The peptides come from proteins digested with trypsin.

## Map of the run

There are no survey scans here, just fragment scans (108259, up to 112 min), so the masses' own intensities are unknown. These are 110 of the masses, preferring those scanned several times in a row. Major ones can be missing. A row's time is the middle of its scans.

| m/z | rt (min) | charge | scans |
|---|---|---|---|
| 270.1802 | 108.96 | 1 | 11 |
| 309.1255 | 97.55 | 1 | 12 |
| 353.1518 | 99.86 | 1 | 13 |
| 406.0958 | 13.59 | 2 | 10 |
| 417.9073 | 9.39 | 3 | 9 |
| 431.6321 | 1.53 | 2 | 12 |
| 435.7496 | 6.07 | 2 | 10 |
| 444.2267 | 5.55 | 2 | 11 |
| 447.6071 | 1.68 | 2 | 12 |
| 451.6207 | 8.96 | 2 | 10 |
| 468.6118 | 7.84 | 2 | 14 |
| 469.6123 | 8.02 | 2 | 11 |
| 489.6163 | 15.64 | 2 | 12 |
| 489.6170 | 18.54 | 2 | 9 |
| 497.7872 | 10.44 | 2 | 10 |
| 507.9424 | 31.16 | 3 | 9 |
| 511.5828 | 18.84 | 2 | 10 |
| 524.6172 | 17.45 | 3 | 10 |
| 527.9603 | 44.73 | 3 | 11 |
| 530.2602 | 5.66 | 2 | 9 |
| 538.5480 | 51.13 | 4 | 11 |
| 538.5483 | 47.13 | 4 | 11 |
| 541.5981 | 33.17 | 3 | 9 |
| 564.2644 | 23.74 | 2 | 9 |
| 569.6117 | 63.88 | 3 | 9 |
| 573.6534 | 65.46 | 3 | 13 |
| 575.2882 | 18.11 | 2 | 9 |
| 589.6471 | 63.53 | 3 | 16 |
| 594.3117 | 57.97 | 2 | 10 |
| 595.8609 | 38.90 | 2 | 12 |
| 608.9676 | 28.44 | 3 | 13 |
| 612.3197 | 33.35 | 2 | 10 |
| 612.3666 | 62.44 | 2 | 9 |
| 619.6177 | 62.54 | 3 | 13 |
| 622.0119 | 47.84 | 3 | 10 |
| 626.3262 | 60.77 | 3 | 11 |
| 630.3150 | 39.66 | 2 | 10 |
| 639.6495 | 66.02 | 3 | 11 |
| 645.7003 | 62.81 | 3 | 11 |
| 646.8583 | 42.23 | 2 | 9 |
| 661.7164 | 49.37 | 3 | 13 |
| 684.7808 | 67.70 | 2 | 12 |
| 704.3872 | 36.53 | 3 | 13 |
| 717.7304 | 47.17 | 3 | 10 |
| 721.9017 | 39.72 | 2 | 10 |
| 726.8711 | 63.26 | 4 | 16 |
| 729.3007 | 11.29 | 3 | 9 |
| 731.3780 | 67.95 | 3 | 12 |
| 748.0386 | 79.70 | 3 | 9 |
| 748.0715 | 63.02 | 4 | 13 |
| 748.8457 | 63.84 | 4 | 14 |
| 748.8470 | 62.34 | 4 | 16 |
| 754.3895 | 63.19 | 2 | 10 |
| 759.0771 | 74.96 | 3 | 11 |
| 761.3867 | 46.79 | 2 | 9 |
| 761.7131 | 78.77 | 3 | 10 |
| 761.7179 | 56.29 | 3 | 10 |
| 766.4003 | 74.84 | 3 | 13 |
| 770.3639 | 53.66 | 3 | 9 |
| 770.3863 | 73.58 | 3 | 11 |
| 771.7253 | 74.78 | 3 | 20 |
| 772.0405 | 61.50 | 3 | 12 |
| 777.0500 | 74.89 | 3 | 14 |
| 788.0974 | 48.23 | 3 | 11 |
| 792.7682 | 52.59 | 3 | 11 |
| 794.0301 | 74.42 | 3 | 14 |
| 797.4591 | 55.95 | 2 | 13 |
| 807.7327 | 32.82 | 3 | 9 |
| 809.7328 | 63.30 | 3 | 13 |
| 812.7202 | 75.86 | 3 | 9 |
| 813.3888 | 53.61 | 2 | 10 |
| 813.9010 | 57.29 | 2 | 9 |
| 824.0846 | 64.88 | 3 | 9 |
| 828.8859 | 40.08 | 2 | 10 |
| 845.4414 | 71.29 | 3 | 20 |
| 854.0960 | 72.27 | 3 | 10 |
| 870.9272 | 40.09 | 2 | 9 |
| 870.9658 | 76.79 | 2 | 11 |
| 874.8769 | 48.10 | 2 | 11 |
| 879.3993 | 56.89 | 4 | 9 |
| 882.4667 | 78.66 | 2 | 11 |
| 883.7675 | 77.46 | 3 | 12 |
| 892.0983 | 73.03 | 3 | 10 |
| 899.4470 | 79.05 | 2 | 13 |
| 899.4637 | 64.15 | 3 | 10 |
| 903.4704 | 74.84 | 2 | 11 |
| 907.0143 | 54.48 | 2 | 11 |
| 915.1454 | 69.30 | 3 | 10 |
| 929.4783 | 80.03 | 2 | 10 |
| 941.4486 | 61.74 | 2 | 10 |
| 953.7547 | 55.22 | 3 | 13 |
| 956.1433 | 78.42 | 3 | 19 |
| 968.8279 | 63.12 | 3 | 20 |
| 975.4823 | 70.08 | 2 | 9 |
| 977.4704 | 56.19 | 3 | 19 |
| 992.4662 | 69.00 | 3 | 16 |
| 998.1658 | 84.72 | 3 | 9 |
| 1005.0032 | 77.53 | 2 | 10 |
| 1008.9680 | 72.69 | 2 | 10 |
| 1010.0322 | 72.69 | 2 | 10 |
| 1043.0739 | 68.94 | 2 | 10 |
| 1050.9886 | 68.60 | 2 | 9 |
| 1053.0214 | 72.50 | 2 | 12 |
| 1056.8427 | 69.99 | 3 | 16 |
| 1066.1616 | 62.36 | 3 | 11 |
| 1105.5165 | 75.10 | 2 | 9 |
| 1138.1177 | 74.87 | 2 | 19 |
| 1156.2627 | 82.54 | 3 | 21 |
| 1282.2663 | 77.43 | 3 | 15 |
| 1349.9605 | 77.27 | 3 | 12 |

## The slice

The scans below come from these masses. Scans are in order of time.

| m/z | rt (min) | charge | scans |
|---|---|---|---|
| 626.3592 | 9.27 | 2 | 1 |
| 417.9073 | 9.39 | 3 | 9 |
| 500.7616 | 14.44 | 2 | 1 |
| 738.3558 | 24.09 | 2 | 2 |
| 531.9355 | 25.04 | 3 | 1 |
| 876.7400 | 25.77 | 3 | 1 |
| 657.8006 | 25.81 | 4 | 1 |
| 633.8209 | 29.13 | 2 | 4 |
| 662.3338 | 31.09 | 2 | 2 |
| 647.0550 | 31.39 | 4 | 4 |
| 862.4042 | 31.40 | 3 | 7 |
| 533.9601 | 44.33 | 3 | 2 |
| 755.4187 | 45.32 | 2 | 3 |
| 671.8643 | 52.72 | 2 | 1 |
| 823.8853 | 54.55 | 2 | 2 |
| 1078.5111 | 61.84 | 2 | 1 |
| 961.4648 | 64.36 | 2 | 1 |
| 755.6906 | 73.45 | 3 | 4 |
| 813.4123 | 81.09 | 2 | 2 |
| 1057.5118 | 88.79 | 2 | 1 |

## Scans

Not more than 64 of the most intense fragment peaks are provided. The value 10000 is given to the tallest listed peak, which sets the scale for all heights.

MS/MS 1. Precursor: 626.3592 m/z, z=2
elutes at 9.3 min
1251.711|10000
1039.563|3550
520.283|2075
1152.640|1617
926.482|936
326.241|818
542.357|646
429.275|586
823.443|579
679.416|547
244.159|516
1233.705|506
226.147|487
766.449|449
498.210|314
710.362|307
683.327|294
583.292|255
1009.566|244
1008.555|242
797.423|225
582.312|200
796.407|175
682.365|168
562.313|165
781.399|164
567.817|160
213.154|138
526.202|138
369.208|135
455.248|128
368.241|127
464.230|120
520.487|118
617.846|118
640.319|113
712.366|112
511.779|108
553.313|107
Peak labels:
  244.16 y2 +PK
  429.28 y4 +GK
  542.36 y5 +L
  679.42 y6 +H
  766.45 y7 +S
  926.48 y8 +C(+57.02)
  1039.56 y9 +L
  520.28 y9(2+)
  1152.64 y10 +I
  213.15 b2 +VI
  326.24 b3 +L
  710.36 b6 +C(+57.02)SH
  823.44 b7 +L
  1008.56 b9 +GK
  553.31 b10(2+) +P
  511.78 y9-NH3(2+)
  567.82 y10-H2O(2+)
  682.37 a6
  617.85 prec-NH3(2+)
  1251.71 prec
  498.21 LC(+57.02)SH internal
  1009.57 b9+i
What it could be:
- VILC(+57.02)SHLGKPK | 0.99

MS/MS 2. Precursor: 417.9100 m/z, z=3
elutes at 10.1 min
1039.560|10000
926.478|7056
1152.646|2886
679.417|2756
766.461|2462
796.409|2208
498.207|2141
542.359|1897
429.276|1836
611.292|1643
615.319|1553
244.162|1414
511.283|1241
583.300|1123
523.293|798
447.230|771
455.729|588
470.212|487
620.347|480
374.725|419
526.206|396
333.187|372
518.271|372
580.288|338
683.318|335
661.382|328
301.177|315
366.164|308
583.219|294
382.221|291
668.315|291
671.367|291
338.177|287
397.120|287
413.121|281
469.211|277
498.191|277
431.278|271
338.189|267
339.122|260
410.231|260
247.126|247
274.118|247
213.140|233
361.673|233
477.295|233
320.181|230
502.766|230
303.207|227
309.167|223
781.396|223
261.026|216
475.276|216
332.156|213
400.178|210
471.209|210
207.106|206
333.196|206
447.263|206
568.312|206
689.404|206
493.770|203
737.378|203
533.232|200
Same neutral mass as scan 1, at another charge. Shared peaks include that scan's y2, y4, y5, y6, y8, y9 and y10.
Peak labels:
  244.16 y2 +PK
  429.28 y4 +GK
  542.36 y5 +L
  679.42 y6 +H
  926.48 y8 +C(+57.02)S
  1039.56 y9 +L
  1152.65 y10 +I
  374.73 y7-H2O(2+)
  511.28 y9-H2O(2+)
  568.31 y10-NH3(2+)
  274.12 LC(+57.02) internal
  338.18 SHL internal
  498.21 LC(+57.02)SH internal
What it could be:
- VILC(+57.02)SHLGKPK | 0.99

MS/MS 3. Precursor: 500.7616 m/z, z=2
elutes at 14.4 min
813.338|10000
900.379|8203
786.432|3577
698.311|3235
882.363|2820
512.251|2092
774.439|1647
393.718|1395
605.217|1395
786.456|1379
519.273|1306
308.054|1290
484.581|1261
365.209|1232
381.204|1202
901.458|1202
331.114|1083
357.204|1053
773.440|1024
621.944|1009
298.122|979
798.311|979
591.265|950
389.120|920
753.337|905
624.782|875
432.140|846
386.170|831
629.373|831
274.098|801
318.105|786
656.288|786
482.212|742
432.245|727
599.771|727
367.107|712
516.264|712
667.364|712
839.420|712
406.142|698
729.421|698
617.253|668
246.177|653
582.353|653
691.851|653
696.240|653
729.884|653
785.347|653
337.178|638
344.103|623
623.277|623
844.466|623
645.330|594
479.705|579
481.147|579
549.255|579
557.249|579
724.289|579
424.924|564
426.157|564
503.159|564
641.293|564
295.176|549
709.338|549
Peak labels:
  246.18 y2 +VK
  432.25 y4 +GE
  519.27 y5 +S
  729.42 y7 +PI
  365.21 y7(2+)
  786.43 y8 +G
  393.72 y8(2+)
  901.46 y9 +D
  357.20 y3-H2O
What it could be:
- VDGPISGEVK | 0.85
- anything else | 0.15

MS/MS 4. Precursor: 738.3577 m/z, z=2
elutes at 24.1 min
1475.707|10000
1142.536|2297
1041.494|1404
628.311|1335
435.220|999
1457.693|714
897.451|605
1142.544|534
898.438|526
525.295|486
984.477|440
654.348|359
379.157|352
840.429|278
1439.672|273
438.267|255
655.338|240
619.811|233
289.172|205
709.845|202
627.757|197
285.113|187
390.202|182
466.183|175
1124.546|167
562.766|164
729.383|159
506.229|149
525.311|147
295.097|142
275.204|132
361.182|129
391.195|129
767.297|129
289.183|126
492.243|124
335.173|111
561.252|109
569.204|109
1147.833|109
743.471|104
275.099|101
Peak labels:
  275.20 y2 +KK
  438.27 y3 +Y
  525.30 y4 +S
  654.35 y5 +E
  840.43 y6 +W
  897.45 y7 +G
  984.48 y8 +S
  1041.49 y9 +G
  1142.54 y10 +T
  628.31 y11(2+) +I
  709.85 y12(2+) +Y
  435.22 b4
  492.24 b5 +G
  1124.55 y10-H2O
  562.77 y10-H2O(2+)
  619.81 y11-NH3(2+)
  1475.71 prec
What it could be:
- GYITGSGWESYKK | 0.99

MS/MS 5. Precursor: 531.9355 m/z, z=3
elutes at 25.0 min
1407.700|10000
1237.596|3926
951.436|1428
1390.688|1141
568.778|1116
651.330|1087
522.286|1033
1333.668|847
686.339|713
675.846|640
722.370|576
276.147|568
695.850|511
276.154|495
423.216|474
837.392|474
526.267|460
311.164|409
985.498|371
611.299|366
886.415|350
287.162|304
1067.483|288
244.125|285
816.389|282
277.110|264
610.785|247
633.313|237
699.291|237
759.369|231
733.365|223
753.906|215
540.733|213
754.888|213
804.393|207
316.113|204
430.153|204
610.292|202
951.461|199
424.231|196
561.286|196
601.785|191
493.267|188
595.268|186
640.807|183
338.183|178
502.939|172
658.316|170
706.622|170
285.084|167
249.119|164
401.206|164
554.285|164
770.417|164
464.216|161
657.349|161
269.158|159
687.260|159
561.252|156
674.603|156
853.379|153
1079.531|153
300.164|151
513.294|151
Peak labels:
  276.15 y2 +EK
  423.22 y3 +F
  522.29 y4 +V
  651.33 y5 +E
  722.37 y6 +A
  837.39 y7 +D
  951.44 y8 +N
  1079.53 y9 +K
  568.78 y10(2+) +G
  1237.60 y11 +T
  675.85 y12(2+) +L
  1407.70 y13 +G
  244.13 b3 +SVG
  633.31 y5-H2O
  610.29 y11-H2O(2+)
  610.79 y11-NH3(2+)
  1333.67 y12-NH3
  1390.69 y13-NH3
  695.85 y13-NH3(2+)
  526.27 prec-NH3(3+)
  300.16 GKN internal
  316.11 DAE internal
  430.15 NDAE internal
What it could be:
- SVGLTGKNDAEVFEK | 0.99

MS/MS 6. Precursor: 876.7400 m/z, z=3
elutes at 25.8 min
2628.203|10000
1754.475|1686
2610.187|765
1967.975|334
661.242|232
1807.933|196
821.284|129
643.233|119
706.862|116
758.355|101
Peak labels:
  706.86 y14(2+)
  1807.93 y18
  1967.98 y19 +C(+57.02)
  661.24 b5
  821.28 b6 +C(+57.02)
  643.23 b5-H2O
  2628.20 prec
What it could be:
- (+43.01)-EVEEMC(+57.02)PVAQGVHHGAAPIPEEAK | 0.30
- anything else | 0.70

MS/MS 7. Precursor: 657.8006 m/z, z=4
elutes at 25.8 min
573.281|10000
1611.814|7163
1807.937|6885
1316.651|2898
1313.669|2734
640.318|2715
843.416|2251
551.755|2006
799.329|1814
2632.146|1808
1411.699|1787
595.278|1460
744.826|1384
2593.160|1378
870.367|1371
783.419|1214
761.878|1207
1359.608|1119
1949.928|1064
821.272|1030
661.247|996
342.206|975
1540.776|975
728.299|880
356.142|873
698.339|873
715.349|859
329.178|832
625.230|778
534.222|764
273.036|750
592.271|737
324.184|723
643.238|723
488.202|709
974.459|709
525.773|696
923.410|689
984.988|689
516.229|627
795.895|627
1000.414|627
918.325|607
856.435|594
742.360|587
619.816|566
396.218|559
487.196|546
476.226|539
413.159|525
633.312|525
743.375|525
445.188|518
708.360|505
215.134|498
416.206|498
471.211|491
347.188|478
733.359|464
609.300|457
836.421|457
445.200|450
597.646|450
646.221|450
Peak labels:
  347.19 y3 +EAK
  476.23 y4 +E
  573.28 y5 +P
  783.42 y7 +PI
  1540.78 y15
  1611.81 y16 +A
  1807.94 y18 +PV
  661.25 b5
  821.27 b6 +C(+57.02)
  918.33 b7 +P
  923.41 b17(2+)
  329.18 y3-H2O
  619.82 y12-H2O(2+)
  698.34 y14-NH3(2+)
  761.88 y15-H2O(2+)
  1949.93 y19-H2O
  643.24 b5-H2O
  356.14 PEE internal
What it could be:
- (+43.01)-EVEEMC(+57.02)PVAQGVHHGAAPIPEEAK | 0.30
- anything else | 0.70

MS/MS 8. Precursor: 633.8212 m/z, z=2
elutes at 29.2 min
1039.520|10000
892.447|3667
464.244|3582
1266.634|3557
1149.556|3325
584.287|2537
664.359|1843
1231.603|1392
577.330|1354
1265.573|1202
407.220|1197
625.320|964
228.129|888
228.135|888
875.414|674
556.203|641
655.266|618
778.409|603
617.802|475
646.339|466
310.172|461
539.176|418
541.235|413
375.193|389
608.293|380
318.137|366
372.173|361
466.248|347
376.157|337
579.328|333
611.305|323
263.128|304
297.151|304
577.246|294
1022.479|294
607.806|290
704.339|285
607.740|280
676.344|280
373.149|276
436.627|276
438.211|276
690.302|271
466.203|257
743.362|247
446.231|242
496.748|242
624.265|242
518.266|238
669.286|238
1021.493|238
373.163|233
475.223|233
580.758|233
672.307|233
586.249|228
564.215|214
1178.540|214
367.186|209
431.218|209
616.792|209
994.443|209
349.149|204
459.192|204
Peak labels:
  310.17 y2 +YK
  407.22 y3 +P
  464.24 y4 +G
  577.33 y5 +I
  664.36 y6 +S
  778.41 y7 +N
  892.45 y8 +N
  1039.52 y9 +F
  584.29 y10(2+) +Q
  228.14 b2 +VQ
  375.19 b3 +F
  690.30 b6 +NNS
  646.34 y6-H2O
  875.41 y8-NH3
  438.21 y8-NH3(2+)
  1021.49 y9-H2O
  1022.48 y9-NH3
  1149.56 y10-H2O
  586.25 b5-NH3
  672.31 b6-H2O
  625.32 prec-NH3(2+)
  1266.63 prec
  376.16 FNN internal
What it could be:
- VQFNNSIGPYK | 0.99

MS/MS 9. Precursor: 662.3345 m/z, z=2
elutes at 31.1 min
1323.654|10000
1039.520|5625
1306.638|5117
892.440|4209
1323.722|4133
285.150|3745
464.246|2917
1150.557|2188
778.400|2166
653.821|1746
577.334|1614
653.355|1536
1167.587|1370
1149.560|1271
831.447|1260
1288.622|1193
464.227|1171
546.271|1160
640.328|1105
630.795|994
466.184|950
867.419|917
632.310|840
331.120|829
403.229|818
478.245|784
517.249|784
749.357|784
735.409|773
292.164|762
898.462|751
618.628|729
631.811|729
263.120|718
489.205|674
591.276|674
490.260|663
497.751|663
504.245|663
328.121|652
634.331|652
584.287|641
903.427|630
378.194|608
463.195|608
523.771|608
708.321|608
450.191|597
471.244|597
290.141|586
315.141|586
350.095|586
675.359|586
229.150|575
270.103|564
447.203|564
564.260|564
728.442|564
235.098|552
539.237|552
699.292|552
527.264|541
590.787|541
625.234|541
Relative to scan 8, the neutral mass is about 57.03 Da heavier. The peaks in common include scan 8's y4, y5, y7, y8, y9 and y10(2+).
Peak labels:
  464.25 y4
  577.33 y5 +I
  778.40 y7 +NS
  892.44 y8 +N
  1039.52 y9 +F
  1167.59 y10 +Q
  584.29 y10(2+)
  285.15 b2 +(+57.02)-VQ
  546.27 b4 +FN
  292.16 y2-H2O
  1149.56 y10-H2O
  1150.56 y10-NH3
  653.82 prec-NH3(2+)
  1323.65 prec
What it could be:
- (+57.02)-VQFNNSIGPYK | 0.85
- anything else | 0.15

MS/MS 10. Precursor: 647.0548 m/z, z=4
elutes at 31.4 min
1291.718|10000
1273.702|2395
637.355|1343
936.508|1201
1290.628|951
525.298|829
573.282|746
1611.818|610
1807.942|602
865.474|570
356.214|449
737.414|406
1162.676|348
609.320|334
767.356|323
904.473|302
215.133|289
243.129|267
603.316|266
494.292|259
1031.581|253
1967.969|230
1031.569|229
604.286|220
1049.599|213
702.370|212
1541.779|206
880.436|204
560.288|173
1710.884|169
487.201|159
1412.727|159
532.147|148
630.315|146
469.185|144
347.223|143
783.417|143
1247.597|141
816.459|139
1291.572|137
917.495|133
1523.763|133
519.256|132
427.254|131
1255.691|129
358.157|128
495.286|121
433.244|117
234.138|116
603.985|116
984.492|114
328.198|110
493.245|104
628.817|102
Peak labels:
  573.28 y5
  783.42 y7 +PI
  560.29 y11(2+)
  628.82 y12(2+) +H
  1412.73 y14 +GV
  1611.82 y16 +AQ
  1710.88 y17 +V
  1807.94 y18 +P
  904.47 y18(2+)
  603.32 y18(3+)
  1967.97 y19 +C(+57.02)
  984.49 y19(2+)
  358.16 b3 +EVE
  487.20 b4 +E
  1523.76 y15-NH3
  469.19 b4-H2O
What it could be:
- EVEEMC(+57.02)PVAQGVHHGAAPIPEEAK | 0.90

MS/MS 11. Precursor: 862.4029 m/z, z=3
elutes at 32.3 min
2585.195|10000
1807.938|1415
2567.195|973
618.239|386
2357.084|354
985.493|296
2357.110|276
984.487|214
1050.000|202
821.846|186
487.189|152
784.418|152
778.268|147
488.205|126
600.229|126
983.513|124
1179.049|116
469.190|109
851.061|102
Peak labels:
  1807.94 y18
  984.49 y19(2+) +C(+57.02)
  1050.00 y20(2+) +M
  2357.11 y22 +EE
  1179.05 y22(2+)
  618.24 b5
  778.27 b6 +C(+57.02)
  469.19 b4-H2O
  600.23 b5-H2O
  821.85 b15-H2O(2+)
  2585.20 prec
What it could be:
- EVEEMC(+57.02)PVAQGVHHGAAPIPEEAK | 0.60
- anything else | 0.40

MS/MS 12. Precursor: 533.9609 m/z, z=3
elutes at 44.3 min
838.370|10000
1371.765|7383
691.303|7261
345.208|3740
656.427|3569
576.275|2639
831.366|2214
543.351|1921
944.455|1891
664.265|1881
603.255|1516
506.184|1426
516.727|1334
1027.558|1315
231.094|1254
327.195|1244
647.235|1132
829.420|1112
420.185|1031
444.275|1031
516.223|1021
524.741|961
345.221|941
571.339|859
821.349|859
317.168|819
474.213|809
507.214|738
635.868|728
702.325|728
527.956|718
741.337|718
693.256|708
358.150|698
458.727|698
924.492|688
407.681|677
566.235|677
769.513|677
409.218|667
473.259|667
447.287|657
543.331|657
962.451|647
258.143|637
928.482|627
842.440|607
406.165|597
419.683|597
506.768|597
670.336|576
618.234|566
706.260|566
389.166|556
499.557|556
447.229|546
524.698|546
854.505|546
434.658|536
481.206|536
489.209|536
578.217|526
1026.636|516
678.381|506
Peak labels:
  345.21 y3 +PTK
  444.28 y4 +V
  543.35 y5 +V
  656.43 y6 +I
  769.51 y7 +I
  1026.64 y9 +KE
  571.34 y10(2+) +D
  635.87 y11(2+) +E
  1371.77 y12 +T
  702.33 b6
  831.37 b7 +E
  944.46 b8 +I
  327.20 y3-H2O
  407.68 b7-NH3(2+)
  527.96 prec-H2O(3+)
  474.21 TEDK internal
What it could be:
- DLTEDKEIIVVPTK | 0.99

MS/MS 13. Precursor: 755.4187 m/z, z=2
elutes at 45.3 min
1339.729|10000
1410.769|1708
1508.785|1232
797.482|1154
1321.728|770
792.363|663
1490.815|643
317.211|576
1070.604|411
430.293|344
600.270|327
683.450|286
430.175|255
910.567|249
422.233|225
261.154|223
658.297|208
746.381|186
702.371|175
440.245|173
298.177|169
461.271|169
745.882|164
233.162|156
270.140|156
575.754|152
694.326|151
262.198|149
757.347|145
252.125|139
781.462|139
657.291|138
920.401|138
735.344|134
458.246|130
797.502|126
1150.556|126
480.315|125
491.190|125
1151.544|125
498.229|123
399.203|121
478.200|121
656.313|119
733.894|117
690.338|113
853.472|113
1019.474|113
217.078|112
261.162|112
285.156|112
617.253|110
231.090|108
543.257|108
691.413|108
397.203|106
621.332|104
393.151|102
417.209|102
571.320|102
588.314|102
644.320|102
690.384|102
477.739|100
Peak labels:
  797.48 y8
  910.57 y9 +I
  1070.60 y10 +C(+57.02)
  571.32 y11(2+) +A
  1339.73 y13 +PT
  1410.77 y14 +A
  440.25 b5
  600.27 b6 +C(+57.02)
  1321.73 y13-H2O
  422.23 b5-H2O
  285.16 ING internal
  430.18 PTAC(+57.02) internal
  480.32 PVIIG internal
  543.26 PTAC(+57.02)I internal
What it could be:
- VAPTAC(+57.02)INGPVIIGK | 0.99

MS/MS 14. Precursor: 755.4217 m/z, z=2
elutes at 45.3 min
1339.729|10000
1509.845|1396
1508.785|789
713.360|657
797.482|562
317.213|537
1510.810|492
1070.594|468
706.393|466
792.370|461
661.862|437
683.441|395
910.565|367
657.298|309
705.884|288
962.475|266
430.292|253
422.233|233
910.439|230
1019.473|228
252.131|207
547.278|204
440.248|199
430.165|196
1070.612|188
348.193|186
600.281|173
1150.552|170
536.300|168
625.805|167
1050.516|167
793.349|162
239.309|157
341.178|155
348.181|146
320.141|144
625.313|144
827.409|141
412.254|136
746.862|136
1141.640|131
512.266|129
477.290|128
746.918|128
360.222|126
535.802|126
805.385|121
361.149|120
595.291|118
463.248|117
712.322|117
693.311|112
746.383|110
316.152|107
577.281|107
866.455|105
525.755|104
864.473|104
Same precursor as scan 13 and at about the same time. Recurring here: scan 13's b5, b6, y8, y9, y10 and y13.
Peak labels:
  317.21 y3 +IGK
  683.44 y7
  797.48 y8 +N
  910.57 y9 +I
  1070.59 y10 +C(+57.02)
  535.80 y10(2+)
  1141.64 y11 +A
  1339.73 y13 +PT
  705.88 y14(2+) +A
  440.25 b5
  600.28 b6 +C(+57.02)
  713.36 b7 +I
  827.41 b8 +N
  661.86 y13-NH3(2+)
  422.23 b5-H2O
  412.25 a5
  1509.85 prec
  341.18 APTA internal
  657.30 PTAC(+57.02)IN internal
  536.30 y10(2+)+i
What it could be:
- VAPTAC(+57.02)INGPVIIGK | 0.99

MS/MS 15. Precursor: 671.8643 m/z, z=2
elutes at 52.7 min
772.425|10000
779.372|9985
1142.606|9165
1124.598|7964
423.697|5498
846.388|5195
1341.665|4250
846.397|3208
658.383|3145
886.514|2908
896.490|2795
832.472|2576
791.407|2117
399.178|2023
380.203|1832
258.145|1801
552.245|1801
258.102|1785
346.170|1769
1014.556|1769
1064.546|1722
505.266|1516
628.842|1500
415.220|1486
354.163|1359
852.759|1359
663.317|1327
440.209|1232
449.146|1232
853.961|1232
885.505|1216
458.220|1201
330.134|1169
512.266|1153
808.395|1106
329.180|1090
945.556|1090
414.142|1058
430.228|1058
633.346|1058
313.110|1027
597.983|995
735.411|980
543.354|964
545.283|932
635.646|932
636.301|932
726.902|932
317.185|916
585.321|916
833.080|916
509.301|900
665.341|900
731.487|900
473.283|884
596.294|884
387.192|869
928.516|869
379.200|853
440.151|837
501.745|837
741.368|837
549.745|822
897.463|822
Peak labels:
  317.19 y3 +AAR
  543.35 y5 +II
  658.38 y6 +D
  772.43 y7 +N
  885.51 y8 +L
  1014.56 y9 +E
  1142.61 y10 +Q
  329.18 b3 +SIQ
  458.22 b4 +E
  1124.60 y10-H2O
  440.21 b4-H2O
  430.23 a4
What it could be:
- SIQELNDIIAAR | 0.99

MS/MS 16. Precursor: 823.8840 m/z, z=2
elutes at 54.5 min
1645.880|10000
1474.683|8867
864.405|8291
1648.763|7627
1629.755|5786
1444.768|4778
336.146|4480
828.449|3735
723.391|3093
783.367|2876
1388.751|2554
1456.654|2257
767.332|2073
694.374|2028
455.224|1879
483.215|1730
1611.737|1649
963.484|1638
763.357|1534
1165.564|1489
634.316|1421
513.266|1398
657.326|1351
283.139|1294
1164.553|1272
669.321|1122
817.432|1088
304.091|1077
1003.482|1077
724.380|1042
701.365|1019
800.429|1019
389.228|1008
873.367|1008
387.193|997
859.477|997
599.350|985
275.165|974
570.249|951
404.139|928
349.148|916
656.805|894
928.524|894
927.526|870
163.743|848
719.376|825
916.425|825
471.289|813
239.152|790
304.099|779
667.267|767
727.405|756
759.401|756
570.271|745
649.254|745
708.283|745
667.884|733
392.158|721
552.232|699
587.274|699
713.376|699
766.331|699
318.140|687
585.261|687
Peak labels:
  275.17 y2 +QK
  634.32 y5 +DML
  763.36 y6 +E
  864.41 y7 +T
  963.48 y8 +V
  1164.55 y10 +SN
  1474.68 y12 +YF
  336.15 b3 +TAY
  483.22 b4 +F
  570.25 b5 +S
  783.37 b7 +NV
  1456.65 y12-H2O
  318.14 b3-H2O
  552.23 b5-H2O
  667.27 b6-NH3
  766.33 b7-NH3
  455.22 a4
  349.15 FSN internal
  1165.56 y10+i
What it could be:
- TAYFSNVTEDMLQK | 0.99

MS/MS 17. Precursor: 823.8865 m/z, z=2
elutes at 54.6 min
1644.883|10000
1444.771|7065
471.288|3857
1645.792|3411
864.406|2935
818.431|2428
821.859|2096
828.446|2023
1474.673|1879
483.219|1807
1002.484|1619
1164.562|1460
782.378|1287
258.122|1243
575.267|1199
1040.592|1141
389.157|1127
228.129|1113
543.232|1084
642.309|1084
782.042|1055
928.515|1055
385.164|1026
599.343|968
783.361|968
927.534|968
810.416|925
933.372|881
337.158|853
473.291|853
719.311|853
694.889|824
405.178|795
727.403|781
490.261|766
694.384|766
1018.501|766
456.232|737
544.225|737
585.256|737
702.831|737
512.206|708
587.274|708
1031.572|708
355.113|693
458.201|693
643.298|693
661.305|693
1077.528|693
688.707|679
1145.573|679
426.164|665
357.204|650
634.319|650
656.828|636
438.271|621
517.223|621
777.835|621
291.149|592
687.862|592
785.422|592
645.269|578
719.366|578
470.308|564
The same precursor as scan 16 and at about the same time. Recurring here: scan 16's b4, b7, y5, y7 and y12.
Peak labels:
  634.32 y5
  864.41 y7 +TE
  1077.53 y9 +NV
  1474.67 y12 +YFS
  483.22 b4
  783.36 b7 +SNV
What it could be:
- TAYFSNVTEDMLQK | 0.90

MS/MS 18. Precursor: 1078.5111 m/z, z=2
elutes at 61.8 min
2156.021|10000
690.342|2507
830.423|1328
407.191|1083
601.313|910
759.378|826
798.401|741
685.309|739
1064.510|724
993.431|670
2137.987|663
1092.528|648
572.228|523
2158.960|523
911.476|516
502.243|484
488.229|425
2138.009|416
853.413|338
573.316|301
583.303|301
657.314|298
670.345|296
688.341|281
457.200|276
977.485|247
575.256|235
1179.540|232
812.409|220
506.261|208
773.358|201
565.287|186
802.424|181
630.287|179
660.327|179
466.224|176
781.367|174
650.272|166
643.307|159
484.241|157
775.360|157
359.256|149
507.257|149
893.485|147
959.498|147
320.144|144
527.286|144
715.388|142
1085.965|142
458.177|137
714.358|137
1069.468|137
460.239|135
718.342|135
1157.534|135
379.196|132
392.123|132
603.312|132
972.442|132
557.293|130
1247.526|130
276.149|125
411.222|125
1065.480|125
Peak labels:
  276.15 y2 +EK
  407.19 y3 +M
  506.26 y4 +V
  690.34 y6 +PS
  853.41 y7 +Y
  1064.51 y9 +PN
  1179.54 y10 +D
  972.44 y18(2+)
  502.24 b5
  601.31 b6 +V
  688.34 b7 +S
  759.38 b8 +A
  830.42 b9 +A
  977.49 b10 +F
  1092.53 b11 +D
  484.24 b5-H2O
  583.30 b6-H2O
  670.35 b7-H2O
  812.41 b9-H2O
  959.50 b10-H2O
  573.32 a6
  802.42 a9
What it could be:
- VLSSDVSAAFDPNYPSVMEK | 0.99

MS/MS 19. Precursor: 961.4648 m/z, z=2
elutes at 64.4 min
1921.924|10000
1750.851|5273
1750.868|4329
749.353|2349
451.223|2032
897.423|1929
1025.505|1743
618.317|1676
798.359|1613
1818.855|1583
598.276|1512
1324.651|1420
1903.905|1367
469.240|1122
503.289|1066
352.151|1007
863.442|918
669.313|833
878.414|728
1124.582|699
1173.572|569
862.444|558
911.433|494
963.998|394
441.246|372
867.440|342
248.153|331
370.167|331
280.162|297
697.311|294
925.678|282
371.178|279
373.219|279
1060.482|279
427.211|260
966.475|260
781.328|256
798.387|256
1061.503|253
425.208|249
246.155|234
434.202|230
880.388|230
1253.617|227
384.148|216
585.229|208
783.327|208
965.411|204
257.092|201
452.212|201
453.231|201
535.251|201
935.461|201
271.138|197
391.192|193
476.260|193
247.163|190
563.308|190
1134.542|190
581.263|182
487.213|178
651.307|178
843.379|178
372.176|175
Peak labels:
  246.16 y2 +AR
  503.29 y5 +GTV
  618.32 y6 +D
  749.35 y7 +M
  862.44 y8 +L
  1025.51 y9 +Y
  1124.58 y10 +V
  1253.62 y11 +E
  1324.65 y12 +A
  1750.87 y16
  370.17 b4
  469.24 b5 +V
  598.28 b6 +E
  669.31 b7 +A
  798.36 b8 +E
  897.42 b9 +V
  1060.48 b10 +Y
  1173.57 b11 +L
  867.44 y16-NH3(2+)
  451.22 b5-H2O
  452.21 b5-NH3
  581.26 b6-NH3
  651.31 b7-H2O
  781.33 b8-NH3
  880.39 b9-NH3
  441.25 a5
  1921.92 prec
What it could be:
- GNPTVEAEVYLMDGTVAR | 0.99

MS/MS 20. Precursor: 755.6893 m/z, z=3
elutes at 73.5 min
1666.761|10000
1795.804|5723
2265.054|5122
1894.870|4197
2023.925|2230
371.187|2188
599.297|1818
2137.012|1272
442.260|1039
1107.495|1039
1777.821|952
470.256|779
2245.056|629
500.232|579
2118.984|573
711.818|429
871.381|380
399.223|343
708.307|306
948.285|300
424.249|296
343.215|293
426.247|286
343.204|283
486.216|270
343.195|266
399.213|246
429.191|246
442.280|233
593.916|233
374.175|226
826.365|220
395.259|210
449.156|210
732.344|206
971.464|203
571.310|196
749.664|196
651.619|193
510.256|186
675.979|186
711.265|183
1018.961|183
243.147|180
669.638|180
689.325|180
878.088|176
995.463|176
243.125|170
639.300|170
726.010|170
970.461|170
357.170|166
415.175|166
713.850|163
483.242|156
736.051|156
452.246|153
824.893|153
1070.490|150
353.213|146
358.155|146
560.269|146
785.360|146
Peak labels:
  708.31 y5
  871.38 y6 +Y
  970.46 y7 +V
  1107.50 y8 +H
  711.82 y11(2+) +ESV
  785.36 y12(2+) +F
  1666.76 y13 +P
  1795.80 y14 +E
  1894.87 y15 +V
  2023.93 y16 +E
  2137.01 y17 +L
  371.19 b4
  470.26 b5 +V
  599.30 b6 +E
  449.16 y3-NH3
  824.89 y13-H2O(2+)
  1777.82 y14-H2O
  2118.98 y17-H2O
  452.25 b5-H2O
  639.30 b12-H2O(2+)
  343.20 a4
  442.26 a5
  2265.05 prec
  374.18 ELM internal
  399.22 GLEV internal
  560.27 PFESV internal
  971.46 y7+i
What it could be:
- AGLEVEPFESVHVYELMC(+57.02)R | 0.99

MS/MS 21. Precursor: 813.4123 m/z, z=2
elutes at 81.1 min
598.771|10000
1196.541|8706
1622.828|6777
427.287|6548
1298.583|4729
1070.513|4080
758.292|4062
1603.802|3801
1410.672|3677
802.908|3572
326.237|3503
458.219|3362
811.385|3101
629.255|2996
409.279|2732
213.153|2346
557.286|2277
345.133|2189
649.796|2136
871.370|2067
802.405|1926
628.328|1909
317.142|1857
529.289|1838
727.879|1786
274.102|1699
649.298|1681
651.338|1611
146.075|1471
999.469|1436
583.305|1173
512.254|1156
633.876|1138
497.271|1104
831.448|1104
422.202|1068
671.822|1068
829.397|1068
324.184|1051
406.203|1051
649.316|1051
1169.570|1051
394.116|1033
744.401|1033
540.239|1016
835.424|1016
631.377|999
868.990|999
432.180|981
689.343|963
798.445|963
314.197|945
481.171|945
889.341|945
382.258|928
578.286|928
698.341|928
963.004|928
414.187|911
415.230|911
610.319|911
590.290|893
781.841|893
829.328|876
Peak labels:
  629.26 y4
  758.29 y5 +E
  871.37 y6 +L
  1196.54 y9 +PDL
  598.77 y9(2+)
  649.30 y10(2+) +T
  1410.67 y11 +L
  427.29 b4
  409.28 b4-H2O
  802.91 prec-H2O(2+)
  1622.83 prec
  649.80 y10(2+)+i
What it could be:
- IVLTPDLLEYMC(+57.02)R picked at isotope +3 | 0.99

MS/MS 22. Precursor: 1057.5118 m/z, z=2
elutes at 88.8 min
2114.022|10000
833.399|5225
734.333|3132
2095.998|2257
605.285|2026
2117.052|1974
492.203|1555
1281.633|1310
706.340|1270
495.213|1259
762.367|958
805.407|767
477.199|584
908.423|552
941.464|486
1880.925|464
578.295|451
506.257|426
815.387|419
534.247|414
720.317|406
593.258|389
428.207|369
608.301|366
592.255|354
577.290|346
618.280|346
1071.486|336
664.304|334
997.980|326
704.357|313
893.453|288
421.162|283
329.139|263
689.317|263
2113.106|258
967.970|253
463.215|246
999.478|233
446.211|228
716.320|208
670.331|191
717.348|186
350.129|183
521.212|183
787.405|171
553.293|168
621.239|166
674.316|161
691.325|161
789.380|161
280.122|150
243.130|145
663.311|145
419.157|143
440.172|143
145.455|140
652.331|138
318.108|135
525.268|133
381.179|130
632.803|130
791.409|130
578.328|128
Peak labels:
  381.18 y3 +FNT
  495.21 y5 +GG
  608.30 y6 +L
  908.42 y8 +HY
  1071.49 y9 +Y
  1281.63 y11 +PL
  893.45 y15(2+)
  329.14 b4
  492.20 b5 +Y
  605.29 b6 +L
  734.33 b7 +E
  833.40 b8 +V
  1880.93 b17
  997.98 b18(2+) +N
  632.80 y11-NH3(2+)
  716.32 b7-H2O
  815.39 b8-H2O
  706.34 a7
  805.41 a8
  2114.02 prec
  463.22 ADYL internal
What it could be:
- AAADYLEVPLYHYLGGFNT | 0.99

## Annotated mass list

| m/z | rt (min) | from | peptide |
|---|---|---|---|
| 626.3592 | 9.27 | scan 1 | VILC(+57.02)SHLGKPK |
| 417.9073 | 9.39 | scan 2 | VILC(+57.02)SHLGKPK |
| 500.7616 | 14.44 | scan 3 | VDGPISGEVK |
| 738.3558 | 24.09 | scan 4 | GYITGSGWESYKK |
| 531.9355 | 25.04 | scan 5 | SVGLTGKNDAEVFEK |
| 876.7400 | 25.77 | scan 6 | (+43.01)-EVEEMC(+57.02)PVAQGVHHGAAPIPEEAK (only a guess) |
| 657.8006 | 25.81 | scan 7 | (+43.01)-EVEEMC(+57.02)PVAQGVHHGAAPIPEEAK (only a guess) |
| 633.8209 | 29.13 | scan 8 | VQFNNSIGPYK |
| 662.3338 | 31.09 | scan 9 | (+57.02)-VQFNNSIGPYK |
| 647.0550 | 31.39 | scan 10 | EVEEMC(+57.02)PVAQGVHHGAAPIPEEAK |
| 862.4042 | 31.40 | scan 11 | EVEEMC(+57.02)PVAQGVHHGAAPIPEEAK (uncertain) |
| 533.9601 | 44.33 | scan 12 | DLTEDKEIIVVPTK |
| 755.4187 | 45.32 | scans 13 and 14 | VAPTAC(+57.02)INGPVIIGK |
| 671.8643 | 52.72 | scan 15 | SIQELNDIIAAR |
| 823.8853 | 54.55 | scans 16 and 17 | TAYFSNVTEDMLQK |
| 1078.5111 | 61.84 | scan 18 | VLSSDVSAAFDPNYPSVMEK |
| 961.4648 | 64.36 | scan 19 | GNPTVEAEVYLMDGTVAR |
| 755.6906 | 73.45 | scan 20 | AGLEVEPFESVHVYELMC(+57.02)R |
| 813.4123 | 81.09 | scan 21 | IVLTPDLLEYMC(+57.02)R picked at isotope +3 |
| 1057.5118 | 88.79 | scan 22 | AAADYLEVPLYHYLGGFNT |